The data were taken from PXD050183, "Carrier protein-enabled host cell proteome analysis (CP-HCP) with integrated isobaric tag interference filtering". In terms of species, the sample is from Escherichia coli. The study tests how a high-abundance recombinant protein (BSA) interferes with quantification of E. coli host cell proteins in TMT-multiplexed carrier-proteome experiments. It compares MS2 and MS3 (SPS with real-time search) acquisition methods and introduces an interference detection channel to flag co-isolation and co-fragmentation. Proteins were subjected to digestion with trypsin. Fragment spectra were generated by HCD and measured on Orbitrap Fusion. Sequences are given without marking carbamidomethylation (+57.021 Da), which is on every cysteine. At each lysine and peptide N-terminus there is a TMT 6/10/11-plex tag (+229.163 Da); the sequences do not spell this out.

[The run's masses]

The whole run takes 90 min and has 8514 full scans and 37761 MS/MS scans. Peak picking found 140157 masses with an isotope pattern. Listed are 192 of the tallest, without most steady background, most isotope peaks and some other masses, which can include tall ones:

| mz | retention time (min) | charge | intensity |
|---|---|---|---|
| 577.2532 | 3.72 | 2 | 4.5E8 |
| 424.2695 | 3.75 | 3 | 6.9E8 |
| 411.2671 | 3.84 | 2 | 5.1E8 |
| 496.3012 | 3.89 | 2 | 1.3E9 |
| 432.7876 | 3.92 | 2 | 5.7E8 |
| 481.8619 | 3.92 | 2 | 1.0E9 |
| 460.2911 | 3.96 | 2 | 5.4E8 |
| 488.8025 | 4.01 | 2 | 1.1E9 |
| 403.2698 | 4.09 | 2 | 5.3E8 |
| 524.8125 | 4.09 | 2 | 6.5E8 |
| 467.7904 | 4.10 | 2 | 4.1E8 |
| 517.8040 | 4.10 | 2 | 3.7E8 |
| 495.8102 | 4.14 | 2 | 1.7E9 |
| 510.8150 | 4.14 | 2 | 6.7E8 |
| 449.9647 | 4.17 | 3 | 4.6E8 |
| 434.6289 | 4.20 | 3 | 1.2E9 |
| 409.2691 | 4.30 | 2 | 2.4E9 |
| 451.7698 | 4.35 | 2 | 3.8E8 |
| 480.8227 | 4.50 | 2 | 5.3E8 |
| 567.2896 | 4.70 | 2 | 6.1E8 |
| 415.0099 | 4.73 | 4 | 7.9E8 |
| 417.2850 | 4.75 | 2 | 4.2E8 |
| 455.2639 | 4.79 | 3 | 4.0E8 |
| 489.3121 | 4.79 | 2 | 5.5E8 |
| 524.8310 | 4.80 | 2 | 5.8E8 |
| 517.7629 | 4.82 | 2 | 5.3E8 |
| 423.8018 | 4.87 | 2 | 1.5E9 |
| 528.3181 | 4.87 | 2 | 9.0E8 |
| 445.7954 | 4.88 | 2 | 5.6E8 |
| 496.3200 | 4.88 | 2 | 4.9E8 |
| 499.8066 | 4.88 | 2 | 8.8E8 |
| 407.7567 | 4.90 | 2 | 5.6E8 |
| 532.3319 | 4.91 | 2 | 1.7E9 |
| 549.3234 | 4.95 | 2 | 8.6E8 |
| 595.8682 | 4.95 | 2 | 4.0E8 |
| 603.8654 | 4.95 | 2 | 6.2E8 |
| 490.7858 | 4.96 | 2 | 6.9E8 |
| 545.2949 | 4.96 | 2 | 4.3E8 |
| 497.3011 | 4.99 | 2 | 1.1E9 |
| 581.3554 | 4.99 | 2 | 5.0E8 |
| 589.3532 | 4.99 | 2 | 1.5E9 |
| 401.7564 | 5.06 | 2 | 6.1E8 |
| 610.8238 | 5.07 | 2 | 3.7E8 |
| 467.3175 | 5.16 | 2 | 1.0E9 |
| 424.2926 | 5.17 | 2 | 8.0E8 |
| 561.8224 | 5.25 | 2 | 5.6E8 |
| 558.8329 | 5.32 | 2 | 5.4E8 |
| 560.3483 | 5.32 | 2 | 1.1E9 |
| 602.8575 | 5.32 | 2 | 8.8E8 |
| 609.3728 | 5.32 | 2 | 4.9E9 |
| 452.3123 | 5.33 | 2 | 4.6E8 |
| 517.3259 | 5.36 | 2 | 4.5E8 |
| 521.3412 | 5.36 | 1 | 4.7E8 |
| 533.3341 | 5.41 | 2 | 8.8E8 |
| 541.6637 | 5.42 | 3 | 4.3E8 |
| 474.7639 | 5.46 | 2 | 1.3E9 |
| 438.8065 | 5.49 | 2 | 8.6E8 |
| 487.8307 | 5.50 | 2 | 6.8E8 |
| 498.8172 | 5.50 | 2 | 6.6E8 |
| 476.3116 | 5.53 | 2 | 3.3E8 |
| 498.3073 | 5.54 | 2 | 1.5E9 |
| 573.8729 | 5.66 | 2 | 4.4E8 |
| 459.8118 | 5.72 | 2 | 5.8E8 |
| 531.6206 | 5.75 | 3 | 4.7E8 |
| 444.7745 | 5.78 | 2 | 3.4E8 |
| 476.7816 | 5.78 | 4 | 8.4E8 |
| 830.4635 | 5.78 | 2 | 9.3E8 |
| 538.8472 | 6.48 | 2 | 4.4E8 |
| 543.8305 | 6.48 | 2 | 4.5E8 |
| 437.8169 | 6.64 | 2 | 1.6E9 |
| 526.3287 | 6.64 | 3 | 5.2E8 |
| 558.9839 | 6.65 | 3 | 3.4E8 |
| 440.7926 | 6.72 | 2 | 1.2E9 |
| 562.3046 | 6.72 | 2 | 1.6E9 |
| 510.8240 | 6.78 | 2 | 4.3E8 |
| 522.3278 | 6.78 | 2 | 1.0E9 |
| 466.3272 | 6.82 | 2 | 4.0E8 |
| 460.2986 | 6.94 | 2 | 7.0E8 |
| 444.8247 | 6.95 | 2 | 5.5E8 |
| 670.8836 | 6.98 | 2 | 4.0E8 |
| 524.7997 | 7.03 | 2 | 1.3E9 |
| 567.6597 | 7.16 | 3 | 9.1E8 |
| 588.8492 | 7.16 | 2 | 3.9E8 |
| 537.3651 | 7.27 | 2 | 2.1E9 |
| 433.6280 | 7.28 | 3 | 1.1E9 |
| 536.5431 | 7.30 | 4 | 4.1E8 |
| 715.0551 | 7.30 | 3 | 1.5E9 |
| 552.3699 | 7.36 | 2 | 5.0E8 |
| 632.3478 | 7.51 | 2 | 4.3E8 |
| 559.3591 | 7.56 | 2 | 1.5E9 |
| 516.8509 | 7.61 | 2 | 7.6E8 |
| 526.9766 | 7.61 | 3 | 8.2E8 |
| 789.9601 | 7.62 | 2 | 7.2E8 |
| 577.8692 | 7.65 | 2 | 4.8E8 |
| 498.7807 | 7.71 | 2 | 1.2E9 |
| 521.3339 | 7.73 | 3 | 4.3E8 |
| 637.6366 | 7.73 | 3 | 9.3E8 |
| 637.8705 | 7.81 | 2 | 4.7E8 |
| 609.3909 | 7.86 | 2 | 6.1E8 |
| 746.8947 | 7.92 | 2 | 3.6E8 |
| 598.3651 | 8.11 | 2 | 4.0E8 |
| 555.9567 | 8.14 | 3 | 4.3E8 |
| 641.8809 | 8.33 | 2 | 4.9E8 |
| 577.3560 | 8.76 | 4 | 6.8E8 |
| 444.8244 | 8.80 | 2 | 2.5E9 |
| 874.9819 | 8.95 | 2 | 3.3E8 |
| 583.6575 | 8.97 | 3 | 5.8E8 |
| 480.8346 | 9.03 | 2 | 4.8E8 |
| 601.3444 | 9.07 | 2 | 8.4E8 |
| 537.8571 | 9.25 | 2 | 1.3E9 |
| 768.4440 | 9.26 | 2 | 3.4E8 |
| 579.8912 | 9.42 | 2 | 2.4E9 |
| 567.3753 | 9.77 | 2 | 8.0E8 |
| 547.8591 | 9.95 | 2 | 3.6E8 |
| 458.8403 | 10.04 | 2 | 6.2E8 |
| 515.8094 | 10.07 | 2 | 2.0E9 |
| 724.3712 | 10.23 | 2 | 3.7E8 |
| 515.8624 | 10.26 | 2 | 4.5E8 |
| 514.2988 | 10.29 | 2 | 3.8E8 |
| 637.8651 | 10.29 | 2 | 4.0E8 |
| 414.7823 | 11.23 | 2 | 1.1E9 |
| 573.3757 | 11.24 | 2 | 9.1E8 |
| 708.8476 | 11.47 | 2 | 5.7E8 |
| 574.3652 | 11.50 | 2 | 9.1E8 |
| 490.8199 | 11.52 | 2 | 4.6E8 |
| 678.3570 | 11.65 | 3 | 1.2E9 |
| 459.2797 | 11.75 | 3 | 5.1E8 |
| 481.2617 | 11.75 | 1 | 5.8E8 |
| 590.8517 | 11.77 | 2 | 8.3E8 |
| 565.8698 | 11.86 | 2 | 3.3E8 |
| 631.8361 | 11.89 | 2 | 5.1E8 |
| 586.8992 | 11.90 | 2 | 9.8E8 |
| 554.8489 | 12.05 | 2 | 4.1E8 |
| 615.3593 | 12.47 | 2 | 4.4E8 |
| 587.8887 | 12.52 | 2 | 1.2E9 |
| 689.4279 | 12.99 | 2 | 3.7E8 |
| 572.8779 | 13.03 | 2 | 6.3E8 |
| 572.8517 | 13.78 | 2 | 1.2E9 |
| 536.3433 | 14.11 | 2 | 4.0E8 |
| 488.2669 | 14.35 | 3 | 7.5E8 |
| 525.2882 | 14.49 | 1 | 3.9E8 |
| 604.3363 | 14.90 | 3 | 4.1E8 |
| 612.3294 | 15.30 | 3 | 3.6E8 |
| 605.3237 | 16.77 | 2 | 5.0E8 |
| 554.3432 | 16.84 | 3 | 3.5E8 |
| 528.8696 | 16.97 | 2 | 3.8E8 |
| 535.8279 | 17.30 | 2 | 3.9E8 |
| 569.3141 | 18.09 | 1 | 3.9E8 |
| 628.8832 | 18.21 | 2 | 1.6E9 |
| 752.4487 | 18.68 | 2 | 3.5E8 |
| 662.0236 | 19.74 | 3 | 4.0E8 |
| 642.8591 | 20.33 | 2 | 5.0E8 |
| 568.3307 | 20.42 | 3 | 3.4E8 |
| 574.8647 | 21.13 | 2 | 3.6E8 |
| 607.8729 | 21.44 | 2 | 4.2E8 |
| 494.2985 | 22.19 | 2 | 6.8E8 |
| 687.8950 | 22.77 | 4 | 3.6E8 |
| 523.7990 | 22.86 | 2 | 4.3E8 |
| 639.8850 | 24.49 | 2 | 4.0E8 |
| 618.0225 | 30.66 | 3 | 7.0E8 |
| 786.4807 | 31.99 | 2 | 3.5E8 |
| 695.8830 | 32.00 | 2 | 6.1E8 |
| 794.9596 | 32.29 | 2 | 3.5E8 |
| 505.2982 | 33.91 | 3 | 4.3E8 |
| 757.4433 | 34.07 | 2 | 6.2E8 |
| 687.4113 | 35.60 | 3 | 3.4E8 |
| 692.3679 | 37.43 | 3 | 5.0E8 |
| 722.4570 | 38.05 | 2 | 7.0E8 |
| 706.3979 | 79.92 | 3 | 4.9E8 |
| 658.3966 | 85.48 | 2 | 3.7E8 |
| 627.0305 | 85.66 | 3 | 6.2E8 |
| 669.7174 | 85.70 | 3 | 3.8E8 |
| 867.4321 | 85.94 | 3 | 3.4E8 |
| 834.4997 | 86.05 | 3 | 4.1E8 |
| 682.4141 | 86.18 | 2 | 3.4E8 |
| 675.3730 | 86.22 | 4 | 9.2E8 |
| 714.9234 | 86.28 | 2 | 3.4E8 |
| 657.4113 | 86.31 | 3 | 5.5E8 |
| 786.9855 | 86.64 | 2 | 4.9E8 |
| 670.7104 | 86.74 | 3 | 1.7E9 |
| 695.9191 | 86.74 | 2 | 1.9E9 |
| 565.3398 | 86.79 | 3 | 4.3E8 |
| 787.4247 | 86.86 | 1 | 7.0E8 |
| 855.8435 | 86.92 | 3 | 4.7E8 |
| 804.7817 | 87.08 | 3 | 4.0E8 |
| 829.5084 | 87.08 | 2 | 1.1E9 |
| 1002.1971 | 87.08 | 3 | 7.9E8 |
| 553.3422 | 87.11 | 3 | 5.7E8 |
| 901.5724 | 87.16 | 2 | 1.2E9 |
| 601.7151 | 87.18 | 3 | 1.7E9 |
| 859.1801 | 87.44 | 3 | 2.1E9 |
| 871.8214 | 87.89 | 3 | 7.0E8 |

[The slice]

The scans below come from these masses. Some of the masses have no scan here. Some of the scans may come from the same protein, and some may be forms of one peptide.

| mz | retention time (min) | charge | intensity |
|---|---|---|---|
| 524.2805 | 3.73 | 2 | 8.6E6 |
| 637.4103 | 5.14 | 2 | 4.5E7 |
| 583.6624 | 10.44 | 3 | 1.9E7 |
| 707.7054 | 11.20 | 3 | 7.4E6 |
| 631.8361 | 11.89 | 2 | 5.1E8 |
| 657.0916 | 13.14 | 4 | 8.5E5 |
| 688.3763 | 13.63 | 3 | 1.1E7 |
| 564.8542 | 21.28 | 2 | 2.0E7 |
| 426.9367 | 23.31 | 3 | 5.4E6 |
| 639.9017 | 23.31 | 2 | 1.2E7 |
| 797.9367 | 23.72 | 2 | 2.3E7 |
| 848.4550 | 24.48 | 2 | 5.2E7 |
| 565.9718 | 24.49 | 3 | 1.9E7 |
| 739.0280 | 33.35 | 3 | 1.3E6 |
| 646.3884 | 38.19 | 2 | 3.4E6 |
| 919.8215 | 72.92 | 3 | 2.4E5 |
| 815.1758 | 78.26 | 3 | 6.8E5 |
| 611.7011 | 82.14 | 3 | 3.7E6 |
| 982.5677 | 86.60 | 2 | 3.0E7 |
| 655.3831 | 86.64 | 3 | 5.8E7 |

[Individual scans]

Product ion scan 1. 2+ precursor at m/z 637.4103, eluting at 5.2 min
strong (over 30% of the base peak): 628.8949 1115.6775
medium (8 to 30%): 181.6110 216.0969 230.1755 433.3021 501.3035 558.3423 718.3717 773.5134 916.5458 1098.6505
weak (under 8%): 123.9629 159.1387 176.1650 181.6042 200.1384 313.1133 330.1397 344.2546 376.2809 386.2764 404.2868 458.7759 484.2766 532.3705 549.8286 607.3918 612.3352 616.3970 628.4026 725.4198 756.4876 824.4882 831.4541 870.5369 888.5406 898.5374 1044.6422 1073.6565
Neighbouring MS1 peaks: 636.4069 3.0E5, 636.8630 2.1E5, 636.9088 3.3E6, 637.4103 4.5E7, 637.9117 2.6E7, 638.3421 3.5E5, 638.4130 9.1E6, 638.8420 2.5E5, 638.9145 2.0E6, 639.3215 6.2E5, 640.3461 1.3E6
Proposed sequence: RDQLVGK
How sure: 98%
From: UPF0337 protein YjbJ (yjbJ, P68207)
Annotated peaks: 376.2809 = y1, 433.3021 = y2, 532.3705 = y3, 773.5134 = y5, 888.5406 = y6, 386.2764 = b1, 501.3035 = b2, 898.5374 = b6, 756.4876 = y5-NH3, 870.5369 = y6-H2O, 484.2766 = b2-NH3, 612.3352 = b3-NH3, 725.4198 = b4-NH3, 824.4882 = b5-NH3, 628.4026 = precursor-H2O 2+, 628.8949 = precursor-NH3 2+

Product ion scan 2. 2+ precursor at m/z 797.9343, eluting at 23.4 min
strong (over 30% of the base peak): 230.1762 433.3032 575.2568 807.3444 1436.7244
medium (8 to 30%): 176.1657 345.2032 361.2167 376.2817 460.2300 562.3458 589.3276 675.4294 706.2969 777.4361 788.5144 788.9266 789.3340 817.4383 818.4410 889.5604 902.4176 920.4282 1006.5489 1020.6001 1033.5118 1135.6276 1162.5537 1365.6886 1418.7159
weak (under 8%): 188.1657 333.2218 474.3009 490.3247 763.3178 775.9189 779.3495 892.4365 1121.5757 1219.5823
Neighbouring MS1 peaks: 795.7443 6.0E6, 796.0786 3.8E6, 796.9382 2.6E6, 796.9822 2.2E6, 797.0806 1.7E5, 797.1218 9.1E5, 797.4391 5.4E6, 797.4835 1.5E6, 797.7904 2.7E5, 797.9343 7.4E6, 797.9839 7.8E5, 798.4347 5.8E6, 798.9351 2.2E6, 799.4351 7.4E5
Proposed sequence: DDDMTIIEGK
How sure: 99%
From: UPF0337 protein YjbJ (yjbJ, P68207)
Annotated peaks: 376.2817 = y1, 433.3032 = y2, 562.3458 = y3, 675.4294 = y4, 788.5144 = y5, 889.5604 = y6, 1020.6001 = y7, 1135.6276 = y8, 345.2032 = b1, 460.2300 = b2, 575.2568 = b3, 706.2969 = b4, 807.3444 = b5, 920.4282 = b6, 1033.5118 = b7, 1162.5537 = b8, 1219.5823 = b9, 789.3340 = b5-H2O, 902.4176 = b6-H2O, 779.3495 = a5, 892.4365 = a6, 788.9266 = precursor-H2O 2+

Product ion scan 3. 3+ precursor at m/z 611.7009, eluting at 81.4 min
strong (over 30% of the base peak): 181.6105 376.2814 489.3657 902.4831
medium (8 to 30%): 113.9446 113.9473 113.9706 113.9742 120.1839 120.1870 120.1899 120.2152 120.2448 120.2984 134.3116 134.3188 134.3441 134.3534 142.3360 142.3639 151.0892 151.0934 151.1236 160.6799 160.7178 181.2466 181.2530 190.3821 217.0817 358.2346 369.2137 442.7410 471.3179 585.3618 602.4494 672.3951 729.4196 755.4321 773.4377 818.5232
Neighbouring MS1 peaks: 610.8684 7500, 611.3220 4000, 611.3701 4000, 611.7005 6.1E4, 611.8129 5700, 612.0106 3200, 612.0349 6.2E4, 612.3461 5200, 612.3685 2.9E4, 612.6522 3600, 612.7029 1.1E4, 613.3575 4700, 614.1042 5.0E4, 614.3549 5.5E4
Proposed sequence: QLNSTEISELIK
How sure: 99%
From: ATP synthase subunit alpha (atpA, P0ABB2)
Annotated peaks: 376.2814 = y1, 489.3657 = y2, 602.4494 = y3, 818.5232 = y5, 358.2346 = b1, 471.3179 = b2, 585.3618 = b3, 672.3951 = b4, 773.4377 = b5, 902.4831 = b6, 729.4196 = y11-H2O 2+, 755.4321 = b5-H2O

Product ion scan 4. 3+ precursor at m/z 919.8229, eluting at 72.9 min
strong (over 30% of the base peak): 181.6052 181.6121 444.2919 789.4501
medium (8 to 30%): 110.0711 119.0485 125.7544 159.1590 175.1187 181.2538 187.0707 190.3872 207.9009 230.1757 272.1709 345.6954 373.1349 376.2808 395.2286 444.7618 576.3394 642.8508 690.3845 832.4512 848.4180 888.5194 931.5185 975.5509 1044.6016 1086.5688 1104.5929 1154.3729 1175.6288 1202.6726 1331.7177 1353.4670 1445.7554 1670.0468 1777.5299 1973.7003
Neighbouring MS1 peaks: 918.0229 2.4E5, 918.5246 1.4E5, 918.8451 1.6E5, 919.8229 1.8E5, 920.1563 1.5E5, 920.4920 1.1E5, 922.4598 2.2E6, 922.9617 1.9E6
Proposed sequence: AQFNVVSEAHNEGTIVSVSDGVIR
How sure: 99%
From: ATP synthase subunit alpha (atpA, P0ABB2)
Annotated peaks: 175.1187 = y1, 444.2919 = y4, 832.4512 = y8, 931.5185 = y9, 1044.6016 = y10, 1202.6726 = y12, 1331.7177 = y13, 1445.7554 = y14, 576.3394 = b3, 690.3845 = b4, 789.4501 = b5, 888.5194 = b6, 975.5509 = b7, 1104.5929 = b8, 1175.6288 = b9, 1086.5688 = b8-H2O, 848.4180 = b14-H2O 2+, 187.0707 = internal EG, 110.0711 = Imm-H

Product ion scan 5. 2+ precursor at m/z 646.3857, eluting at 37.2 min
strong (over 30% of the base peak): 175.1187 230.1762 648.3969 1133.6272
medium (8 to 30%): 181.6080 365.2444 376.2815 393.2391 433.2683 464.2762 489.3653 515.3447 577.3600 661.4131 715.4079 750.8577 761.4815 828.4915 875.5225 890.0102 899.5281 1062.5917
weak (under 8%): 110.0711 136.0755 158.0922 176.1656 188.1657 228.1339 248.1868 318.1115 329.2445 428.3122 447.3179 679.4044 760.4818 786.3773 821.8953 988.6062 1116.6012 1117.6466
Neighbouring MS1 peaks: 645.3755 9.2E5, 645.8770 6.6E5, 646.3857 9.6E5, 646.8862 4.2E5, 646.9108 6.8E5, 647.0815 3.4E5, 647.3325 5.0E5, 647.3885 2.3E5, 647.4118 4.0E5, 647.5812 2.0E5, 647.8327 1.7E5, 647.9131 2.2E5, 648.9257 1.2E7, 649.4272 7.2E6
Proposed sequence: YAIALNLER
How sure: 99%
From: ATP synthase subunit alpha (atpA, P0ABB2)
Annotated peaks: 175.1187 = y1, 715.4079 = y6, 828.4915 = y7, 899.5281 = y8, 393.2391 = b1, 464.2762 = b2, 577.3600 = b3, 648.3969 = b4, 761.4815 = b5, 875.5225 = b6, 988.6062 = b7, 1117.6466 = b8, 158.0922 = y1-NH3, 365.2444 = a1, 136.0755 = Imm-Y

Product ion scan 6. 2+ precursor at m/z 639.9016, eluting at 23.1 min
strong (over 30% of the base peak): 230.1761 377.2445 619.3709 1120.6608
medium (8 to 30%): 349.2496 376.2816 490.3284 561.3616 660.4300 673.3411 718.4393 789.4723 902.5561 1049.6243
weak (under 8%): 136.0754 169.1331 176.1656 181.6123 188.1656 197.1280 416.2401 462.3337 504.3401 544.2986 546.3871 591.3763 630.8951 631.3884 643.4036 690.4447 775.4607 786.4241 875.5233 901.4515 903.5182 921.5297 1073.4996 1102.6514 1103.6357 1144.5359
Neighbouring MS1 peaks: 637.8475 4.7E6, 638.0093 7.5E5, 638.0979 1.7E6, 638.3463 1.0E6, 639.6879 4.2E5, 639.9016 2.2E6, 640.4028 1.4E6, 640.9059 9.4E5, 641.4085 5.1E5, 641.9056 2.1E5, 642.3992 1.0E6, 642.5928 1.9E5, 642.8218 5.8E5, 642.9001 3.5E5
Proposed sequence: FLGLENK
How sure: 90%
From: GDP-mannose 4,6-dehydratase (gmd, A0A9Q6ZH61)
Annotated peaks: 376.2816 = y1, 619.3709 = y3, 902.5561 = y6, 377.2445 = b1, 490.3284 = b2, 660.4300 = b4, 789.4723 = b5, 903.5182 = b6, 349.2496 = a1, 462.3337 = a2, 875.5233 = a6, 630.8951 = precursor-H2O 2+, 631.3884 = precursor-NH3 2+

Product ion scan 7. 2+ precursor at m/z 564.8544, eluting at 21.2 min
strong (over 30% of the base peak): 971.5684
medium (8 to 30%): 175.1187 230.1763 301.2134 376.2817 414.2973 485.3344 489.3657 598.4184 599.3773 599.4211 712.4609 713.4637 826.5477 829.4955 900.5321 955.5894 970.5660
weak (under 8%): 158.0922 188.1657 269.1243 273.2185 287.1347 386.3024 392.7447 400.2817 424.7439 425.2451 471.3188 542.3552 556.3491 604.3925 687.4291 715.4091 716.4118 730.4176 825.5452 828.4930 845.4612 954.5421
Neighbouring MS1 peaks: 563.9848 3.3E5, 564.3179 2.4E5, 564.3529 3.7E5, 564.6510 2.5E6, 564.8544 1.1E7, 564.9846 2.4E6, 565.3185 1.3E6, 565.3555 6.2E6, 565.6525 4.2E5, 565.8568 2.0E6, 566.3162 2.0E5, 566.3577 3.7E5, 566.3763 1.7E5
Compared with scan 5, the neutral mass is about 163.06 Da lighter. Shared peaks include that scan's y1, y6 and y7. Shifted by that mass: scan 5's b2 to 301.2134 (b1 here), b3 to 414.2973 (b2 here), b4 to 485.3344 (b3 here), b5 to 598.4184 (b4 here), b6 to 712.4609 (b5 here).
Proposed sequence: AIALNLER
How sure: 99%
From: ATP synthase subunit alpha (atpA, P0ABB2)
Annotated peaks: 175.1187 = y1, 715.4091 = y6, 828.4930 = y7, 301.2134 = b1, 414.2973 = b2, 485.3344 = b3, 598.4184 = b4, 712.4609 = b5, 825.5452 = b6, 158.0922 = y1-NH3, 287.1347 = y2-NH3, 273.2185 = a1, 386.3024 = a2, 556.3491 = precursor-NH3 2+

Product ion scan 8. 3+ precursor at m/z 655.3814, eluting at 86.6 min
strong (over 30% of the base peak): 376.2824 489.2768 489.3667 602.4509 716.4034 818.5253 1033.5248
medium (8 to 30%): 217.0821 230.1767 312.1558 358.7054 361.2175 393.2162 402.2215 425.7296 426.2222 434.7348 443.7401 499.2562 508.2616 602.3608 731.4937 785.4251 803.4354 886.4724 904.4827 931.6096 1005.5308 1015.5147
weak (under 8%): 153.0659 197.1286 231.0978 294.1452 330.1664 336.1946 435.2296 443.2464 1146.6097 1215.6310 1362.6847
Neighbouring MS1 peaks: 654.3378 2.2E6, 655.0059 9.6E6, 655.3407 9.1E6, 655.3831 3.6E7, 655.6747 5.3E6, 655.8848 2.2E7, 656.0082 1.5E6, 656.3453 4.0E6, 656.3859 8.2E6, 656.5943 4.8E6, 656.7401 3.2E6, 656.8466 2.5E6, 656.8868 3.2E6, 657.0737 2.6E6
Against scan 3, this peptide measures about 131.04 Da heavier. Shared peaks include that scan's y1, y2, y3 and y5. Shifted by that mass: that scan's b1 to 489.2768 (b2 here), b2 to 602.3608 (b3 here), b3 to 716.4034 (b4 here), b4 to 803.4354 (b5 here), b5 to 904.4827 (b6 here).
Proposed sequence: MQLNSTEISELIK
How sure: 99%
From: ATP synthase subunit alpha (atpA, P0ABB2)
Annotated peaks: 376.2824 = y1, 489.3667 = y2, 602.4509 = y3, 731.4937 = y4, 818.5253 = y5, 931.6096 = y6, 361.2175 = b1, 489.2768 = b2, 602.3608 = b3, 716.4034 = b4, 803.4354 = b5, 904.4827 = b6, 1033.5248 = b7, 1146.6097 = b8, 1362.6847 = b10, 785.4251 = b5-H2O, 886.4724 = b6-H2O, 1015.5147 = b7-H2O, 1215.6310 = b9-H2O, 1005.5308 = a7, 217.0821 = internal SE, 231.0978 = internal TE, 312.1558 = internal EIS-H2O, 330.1664 = internal EIS

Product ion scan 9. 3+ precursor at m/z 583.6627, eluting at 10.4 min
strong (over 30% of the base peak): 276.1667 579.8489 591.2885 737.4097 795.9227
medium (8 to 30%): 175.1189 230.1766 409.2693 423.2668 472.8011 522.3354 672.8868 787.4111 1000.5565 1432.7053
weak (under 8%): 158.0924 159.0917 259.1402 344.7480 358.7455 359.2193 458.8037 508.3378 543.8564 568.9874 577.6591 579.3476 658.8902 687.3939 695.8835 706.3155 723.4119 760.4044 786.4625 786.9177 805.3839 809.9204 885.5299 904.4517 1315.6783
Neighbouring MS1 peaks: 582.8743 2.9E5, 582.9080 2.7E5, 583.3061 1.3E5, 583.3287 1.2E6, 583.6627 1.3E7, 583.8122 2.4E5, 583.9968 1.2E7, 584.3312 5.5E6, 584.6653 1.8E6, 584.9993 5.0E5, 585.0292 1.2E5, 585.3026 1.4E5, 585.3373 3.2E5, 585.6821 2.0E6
Proposed sequence: EKEVVDWETR
How sure: 99%
From: UPF0337 protein YjbJ (yjbJ, P68207)
Annotated peaks: 175.1189 = y1, 276.1667 = y2, 591.2885 = y4, 706.3155 = y5, 805.3839 = y6, 904.4517 = y7, 695.8835 = y9 2+, 359.2193 = b1, 358.7455 = b2 2+, 423.2668 = b3 2+, 472.8011 = b4 2+, 522.3354 = b5 2+, 579.8489 = b6 2+, 672.8868 = b7 2+, 737.4097 = b8 2+, 158.0924 = y1-NH3, 259.1402 = y2-NH3, 577.6591 = precursor-H2O 3+, 159.0917 = Imm-W

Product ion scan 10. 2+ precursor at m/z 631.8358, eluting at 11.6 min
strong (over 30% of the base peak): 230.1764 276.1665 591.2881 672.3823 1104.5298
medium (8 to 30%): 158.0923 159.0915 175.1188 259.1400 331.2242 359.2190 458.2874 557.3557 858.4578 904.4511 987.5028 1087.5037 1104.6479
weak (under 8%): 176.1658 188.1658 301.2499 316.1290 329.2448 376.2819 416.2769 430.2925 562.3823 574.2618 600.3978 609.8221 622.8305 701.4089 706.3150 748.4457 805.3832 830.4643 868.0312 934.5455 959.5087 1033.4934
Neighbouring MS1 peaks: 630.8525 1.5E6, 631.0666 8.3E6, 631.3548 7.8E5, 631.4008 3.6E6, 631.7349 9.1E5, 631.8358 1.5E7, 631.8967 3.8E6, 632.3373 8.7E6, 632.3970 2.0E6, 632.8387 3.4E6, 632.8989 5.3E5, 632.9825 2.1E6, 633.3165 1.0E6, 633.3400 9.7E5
Against scan 9, the neutral mass is about 486.31 Da lighter. Recurring here: scan 9's y1, y2, y4, y5, y6 and y7.
Proposed sequence: EVVDWETR
How sure: 99%
From: UPF0337 protein YjbJ (yjbJ, P68207)
Annotated peaks: 175.1188 = y1, 276.1665 = y2, 591.2881 = y4, 706.3150 = y5, 805.3832 = y6, 904.4511 = y7, 458.2874 = b2, 557.3557 = b3, 672.3823 = b4, 858.4578 = b5, 987.5028 = b6, 158.0923 = y1-NH3, 259.1400 = y2-NH3, 574.2618 = y4-NH3, 430.2925 = a2, 830.4643 = a5, 959.5087 = a6, 622.8305 = precursor-H2O 2+, 316.1290 = internal WE, 159.0915 = Imm-W

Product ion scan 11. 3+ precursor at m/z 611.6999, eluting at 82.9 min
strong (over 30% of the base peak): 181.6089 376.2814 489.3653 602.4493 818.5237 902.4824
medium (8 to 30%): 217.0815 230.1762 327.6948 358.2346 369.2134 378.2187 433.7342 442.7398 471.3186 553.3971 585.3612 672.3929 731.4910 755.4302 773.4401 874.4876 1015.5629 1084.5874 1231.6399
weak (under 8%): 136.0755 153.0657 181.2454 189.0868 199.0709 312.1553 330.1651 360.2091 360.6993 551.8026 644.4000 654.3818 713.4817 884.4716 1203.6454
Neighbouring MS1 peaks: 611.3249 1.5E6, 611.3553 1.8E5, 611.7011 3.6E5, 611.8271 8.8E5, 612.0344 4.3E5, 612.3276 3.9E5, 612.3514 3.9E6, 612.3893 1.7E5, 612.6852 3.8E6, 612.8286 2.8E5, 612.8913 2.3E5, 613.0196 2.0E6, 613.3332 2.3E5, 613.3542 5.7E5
The same precursor as scan 3, but 2 min later. Recurring here: that scan's b3, b4, b5, b6, y1, y2, y3 and y5.
Proposed sequence: QLNSTEISELIK
How sure: 99%
From: ATP synthase subunit alpha (atpA, P0ABB2)
Annotated peaks: 376.2814 = y1, 489.3653 = y2, 602.4493 = y3, 731.4910 = y4, 818.5237 = y5, 358.2346 = b1, 471.3186 = b2, 585.3612 = b3, 672.3929 = b4, 773.4401 = b5, 902.4824 = b6, 1015.5629 = b7, 1231.6399 = b9, 713.4817 = y4-H2O, 654.3818 = b4-H2O, 755.4302 = b5-H2O, 884.4716 = b6-H2O, 1084.5874 = b8-H2O, 644.4000 = a4, 874.4876 = a6, 1203.6454 = a9, 189.0868 = internal ST, 199.0709 = internal SE-H2O, 217.0815 = internal SE

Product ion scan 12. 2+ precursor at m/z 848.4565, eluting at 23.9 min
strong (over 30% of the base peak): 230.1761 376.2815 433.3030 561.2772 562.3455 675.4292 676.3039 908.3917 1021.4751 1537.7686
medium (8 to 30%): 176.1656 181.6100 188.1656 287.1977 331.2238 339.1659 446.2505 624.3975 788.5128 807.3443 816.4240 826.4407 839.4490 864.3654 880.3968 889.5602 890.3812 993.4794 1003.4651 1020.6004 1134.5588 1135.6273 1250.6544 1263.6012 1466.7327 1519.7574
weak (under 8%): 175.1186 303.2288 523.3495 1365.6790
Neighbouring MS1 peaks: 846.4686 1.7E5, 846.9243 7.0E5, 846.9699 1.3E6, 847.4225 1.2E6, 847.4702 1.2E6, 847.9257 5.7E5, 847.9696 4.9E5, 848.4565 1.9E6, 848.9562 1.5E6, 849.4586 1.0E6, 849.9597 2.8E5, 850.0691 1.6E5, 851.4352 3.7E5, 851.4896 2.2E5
Relative to scan 2, this peptide measures about 101.04 Da heavier. Recurring here: scan 2's y1, y2, y3, y4, y5, y6, y7 and y8. Shifted by that mass: scan 2's b1 to 446.2505 (b2 here), b2 to 561.2772 (b3 here), b3 to 676.3039 (b4 here), b4 to 807.3443 (b5 here), b5 to 908.3917 (b6 here).
Proposed sequence: TDDDMTIIEGK
How sure: 99%
From: UPF0337 protein YjbJ (yjbJ, P68207)
Annotated peaks: 376.2815 = y1, 433.3030 = y2, 562.3455 = y3, 675.4292 = y4, 788.5128 = y5, 889.5602 = y6, 1020.6004 = y7, 1135.6273 = y8, 1250.6544 = y9, 1365.6790 = y10, 331.2238 = b1, 446.2505 = b2, 561.2772 = b3, 676.3039 = b4, 807.3443 = b5, 908.3917 = b6, 1021.4751 = b7, 1134.5588 = b8, 1263.6012 = b9, 890.3812 = b6-H2O, 1003.4651 = b7-H2O, 303.2288 = a1, 880.3968 = a6, 993.4794 = a7, 839.4490 = precursor-H2O 2+

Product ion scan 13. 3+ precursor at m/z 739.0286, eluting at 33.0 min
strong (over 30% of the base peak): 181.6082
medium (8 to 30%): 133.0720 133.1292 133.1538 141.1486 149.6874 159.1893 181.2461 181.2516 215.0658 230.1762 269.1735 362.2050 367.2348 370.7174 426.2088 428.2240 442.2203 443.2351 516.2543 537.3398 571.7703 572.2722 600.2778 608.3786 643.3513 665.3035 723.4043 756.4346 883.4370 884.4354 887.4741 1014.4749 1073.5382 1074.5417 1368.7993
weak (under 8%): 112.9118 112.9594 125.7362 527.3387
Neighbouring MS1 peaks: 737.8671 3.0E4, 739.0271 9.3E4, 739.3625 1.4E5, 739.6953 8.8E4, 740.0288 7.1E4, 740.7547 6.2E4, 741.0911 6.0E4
Proposed sequence: HGLADCMQGEMISLPGNR
How sure: 99%
From: ATP synthase subunit alpha (atpA, P0ABB2)
Annotated peaks: 443.2351 = y4, 643.3513 = y6, 756.4346 = y7, 887.4741 = y8, 1073.5382 = y10, 367.2348 = b1, 537.3398 = b3, 269.1735 = b3 2+, 608.3786 = b4, 723.4043 = b5, 362.2050 = b5 2+, 883.4370 = b6, 442.2203 = b6 2+, 1014.4749 = b7, 571.7703 = b8 2+, 600.2778 = b9 2+, 426.2088 = y4-NH3, 572.2722 = b8 2+ isotope

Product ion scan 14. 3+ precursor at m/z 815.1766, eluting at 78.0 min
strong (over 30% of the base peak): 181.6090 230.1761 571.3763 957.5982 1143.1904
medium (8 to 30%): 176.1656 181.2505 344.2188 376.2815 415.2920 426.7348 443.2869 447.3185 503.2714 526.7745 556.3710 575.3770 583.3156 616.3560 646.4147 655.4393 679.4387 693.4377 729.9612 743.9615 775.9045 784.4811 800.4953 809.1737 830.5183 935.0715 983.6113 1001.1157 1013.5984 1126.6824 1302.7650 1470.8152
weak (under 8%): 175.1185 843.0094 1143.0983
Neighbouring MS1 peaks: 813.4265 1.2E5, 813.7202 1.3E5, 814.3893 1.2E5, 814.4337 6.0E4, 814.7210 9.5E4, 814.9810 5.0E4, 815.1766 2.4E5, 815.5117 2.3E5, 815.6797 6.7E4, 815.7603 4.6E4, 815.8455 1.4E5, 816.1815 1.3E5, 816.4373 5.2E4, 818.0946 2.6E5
Proposed sequence: NVLVEKPFTPTLAQAK
How sure: 99%
From: Uncharacterized oxidoreductase YhhX (yhhX, P46853)
Annotated peaks: 376.2815 = y1, 447.3185 = y2, 575.3770 = y3, 646.4147 = y4, 957.5982 = y7, 1302.7650 = y10, 830.5183 = y11 2+, 1001.1157 = y14 2+, 344.2188 = b1, 443.2869 = b2, 556.3710 = b3, 655.4393 = b4, 784.4811 = b5, 571.3763 = b6 2+, 693.4377 = b8 2+, 743.9615 = b9 2+, 843.0094 = b11 2+, 935.0715 = b13 2+, 415.2920 = a2, 809.1737 = precursor-H2O 3+

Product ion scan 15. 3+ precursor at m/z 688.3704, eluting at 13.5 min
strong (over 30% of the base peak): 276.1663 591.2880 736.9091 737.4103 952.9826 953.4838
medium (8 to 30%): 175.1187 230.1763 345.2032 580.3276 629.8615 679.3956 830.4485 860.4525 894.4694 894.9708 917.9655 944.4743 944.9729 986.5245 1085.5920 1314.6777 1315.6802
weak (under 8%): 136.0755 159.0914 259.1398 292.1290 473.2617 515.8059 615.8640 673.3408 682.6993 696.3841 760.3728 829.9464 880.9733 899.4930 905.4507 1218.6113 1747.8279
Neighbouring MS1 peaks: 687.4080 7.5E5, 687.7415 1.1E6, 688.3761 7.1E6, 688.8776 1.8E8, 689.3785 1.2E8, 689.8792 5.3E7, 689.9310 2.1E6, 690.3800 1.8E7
Relative to scan 9, this peptide measures about 314.12 Da heavier. The peaks in common include that scan's y1, y2 and y4. Shifted by that mass, divided by the ion's charge: scan 9's b1 to 673.3408 (b4 here), b2 2+ to 515.8059 (b5 2+ here), b3 2+ to 580.3276 (b6 2+ here), b4 2+ to 629.8615 (b7 2+ here), b5 2+ to 679.3956 (b8 2+ here).
Proposed sequence: DQAEKEVVDWETR
How sure: 99%
From: UPF0337 protein YjbJ (yjbJ, P68207)
Annotated peaks: 175.1187 = y1, 276.1663 = y2, 591.2880 = y4, 345.2032 = b1, 473.2617 = b2, 673.3408 = b4, 515.8059 = b5 2+, 580.3276 = b6 2+, 629.8615 = b7 2+, 679.3956 = b8 2+, 736.9091 = b9 2+, 829.9464 = b10 2+, 894.4694 = b11 2+, 259.1398 = y2-NH3, 682.6993 = precursor-NH3 3+, 159.0914 = Imm-W, 737.4103 = b9 2+ isotope, 830.4485 = b10 2+ isotope

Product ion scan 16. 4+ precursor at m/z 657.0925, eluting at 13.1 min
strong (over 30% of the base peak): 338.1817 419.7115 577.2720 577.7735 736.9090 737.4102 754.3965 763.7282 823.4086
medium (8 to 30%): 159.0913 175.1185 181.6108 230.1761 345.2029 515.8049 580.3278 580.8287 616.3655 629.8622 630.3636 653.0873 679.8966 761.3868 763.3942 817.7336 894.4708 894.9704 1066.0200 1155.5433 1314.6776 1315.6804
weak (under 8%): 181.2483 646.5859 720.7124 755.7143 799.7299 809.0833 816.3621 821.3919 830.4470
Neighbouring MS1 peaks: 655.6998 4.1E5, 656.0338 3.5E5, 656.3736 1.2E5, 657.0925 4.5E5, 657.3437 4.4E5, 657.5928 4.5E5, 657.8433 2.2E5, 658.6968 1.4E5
Relative to scan 15, the neutral mass is about 562.25 Da heavier. The peaks in common include scan 15's b1, b5 2+, b6 2+, b7 2+, b9 2+, b11 2+ and y1.
Proposed sequence: DQAEKEVVDWETRNEYR
How sure: 99%
From: UPF0337 protein YjbJ (yjbJ, P68207)
Annotated peaks: 175.1185 = y1, 338.1817 = y2, 419.7115 = y6 2+, 577.2720 = y8 2+, 345.2029 = b1, 515.8049 = b5 2+, 580.3278 = b6 2+, 629.8622 = b7 2+, 736.9090 = b9 2+, 894.4708 = b11 2+, 763.3942 = b15 3+, 817.7336 = b16 3+, 821.3919 = y6-NH3, 159.0913 = Imm-W, 577.7735 = y8 2+ isotope, 580.8287 = b6 2+ isotope, 630.3636 = b7 2+ isotope, 737.4102 = b9 2+ isotope, 894.9704 = b11 2+ isotope

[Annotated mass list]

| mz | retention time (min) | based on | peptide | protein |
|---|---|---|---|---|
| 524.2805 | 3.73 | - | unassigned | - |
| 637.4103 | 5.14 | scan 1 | RDQLVGK | yjbJ |
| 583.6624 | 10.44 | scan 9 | EKEVVDWETR | yjbJ |
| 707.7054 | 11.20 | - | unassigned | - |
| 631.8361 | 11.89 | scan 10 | EVVDWETR | yjbJ |
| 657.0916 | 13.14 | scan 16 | DQAEKEVVDWETRNEYR | yjbJ |
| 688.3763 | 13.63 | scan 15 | DQAEKEVVDWETR | yjbJ |
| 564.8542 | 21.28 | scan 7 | AIALNLER | atpA |
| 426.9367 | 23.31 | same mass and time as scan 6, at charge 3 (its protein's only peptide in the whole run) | FLGLENK | gmd (rests on one peptide) |
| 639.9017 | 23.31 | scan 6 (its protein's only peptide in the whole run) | FLGLENK | gmd (rests on one peptide) |
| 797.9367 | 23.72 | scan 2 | DDDMTIIEGK | yjbJ |
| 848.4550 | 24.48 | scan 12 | TDDDMTIIEGK | yjbJ |
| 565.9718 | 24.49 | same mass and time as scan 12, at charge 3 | TDDDMTIIEGK | yjbJ |
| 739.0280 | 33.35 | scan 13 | HGLADCMQGEMISLPGNR | atpA |
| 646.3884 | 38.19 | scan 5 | YAIALNLER | atpA |
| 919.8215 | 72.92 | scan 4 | AQFNVVSEAHNEGTIVSVSDGVIR | atpA |
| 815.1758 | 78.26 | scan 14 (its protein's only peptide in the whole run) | NVLVEKPFTPTLAQAK | yhhX (rests on one peptide) |
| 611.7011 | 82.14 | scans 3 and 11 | QLNSTEISELIK | atpA |
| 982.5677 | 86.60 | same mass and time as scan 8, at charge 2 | MQLNSTEISELIK | atpA |
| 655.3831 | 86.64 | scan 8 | MQLNSTEISELIK | atpA |

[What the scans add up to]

- Scans 1, 2, 9, 10, 12, 15 and 16: 7 peptides of UPF0337 protein YjbJ (yjbJ, P68207). These scans cover residues 25-42 and 52-68 of its 69 residues.
- Scans 3, 4, 5, 7, 8, 11 and 13: 6 peptides of ATP synthase subunit alpha (atpA, P0ABB2). These scans cover residues 1-13, 17-40 and 42-68 of its 513 residues.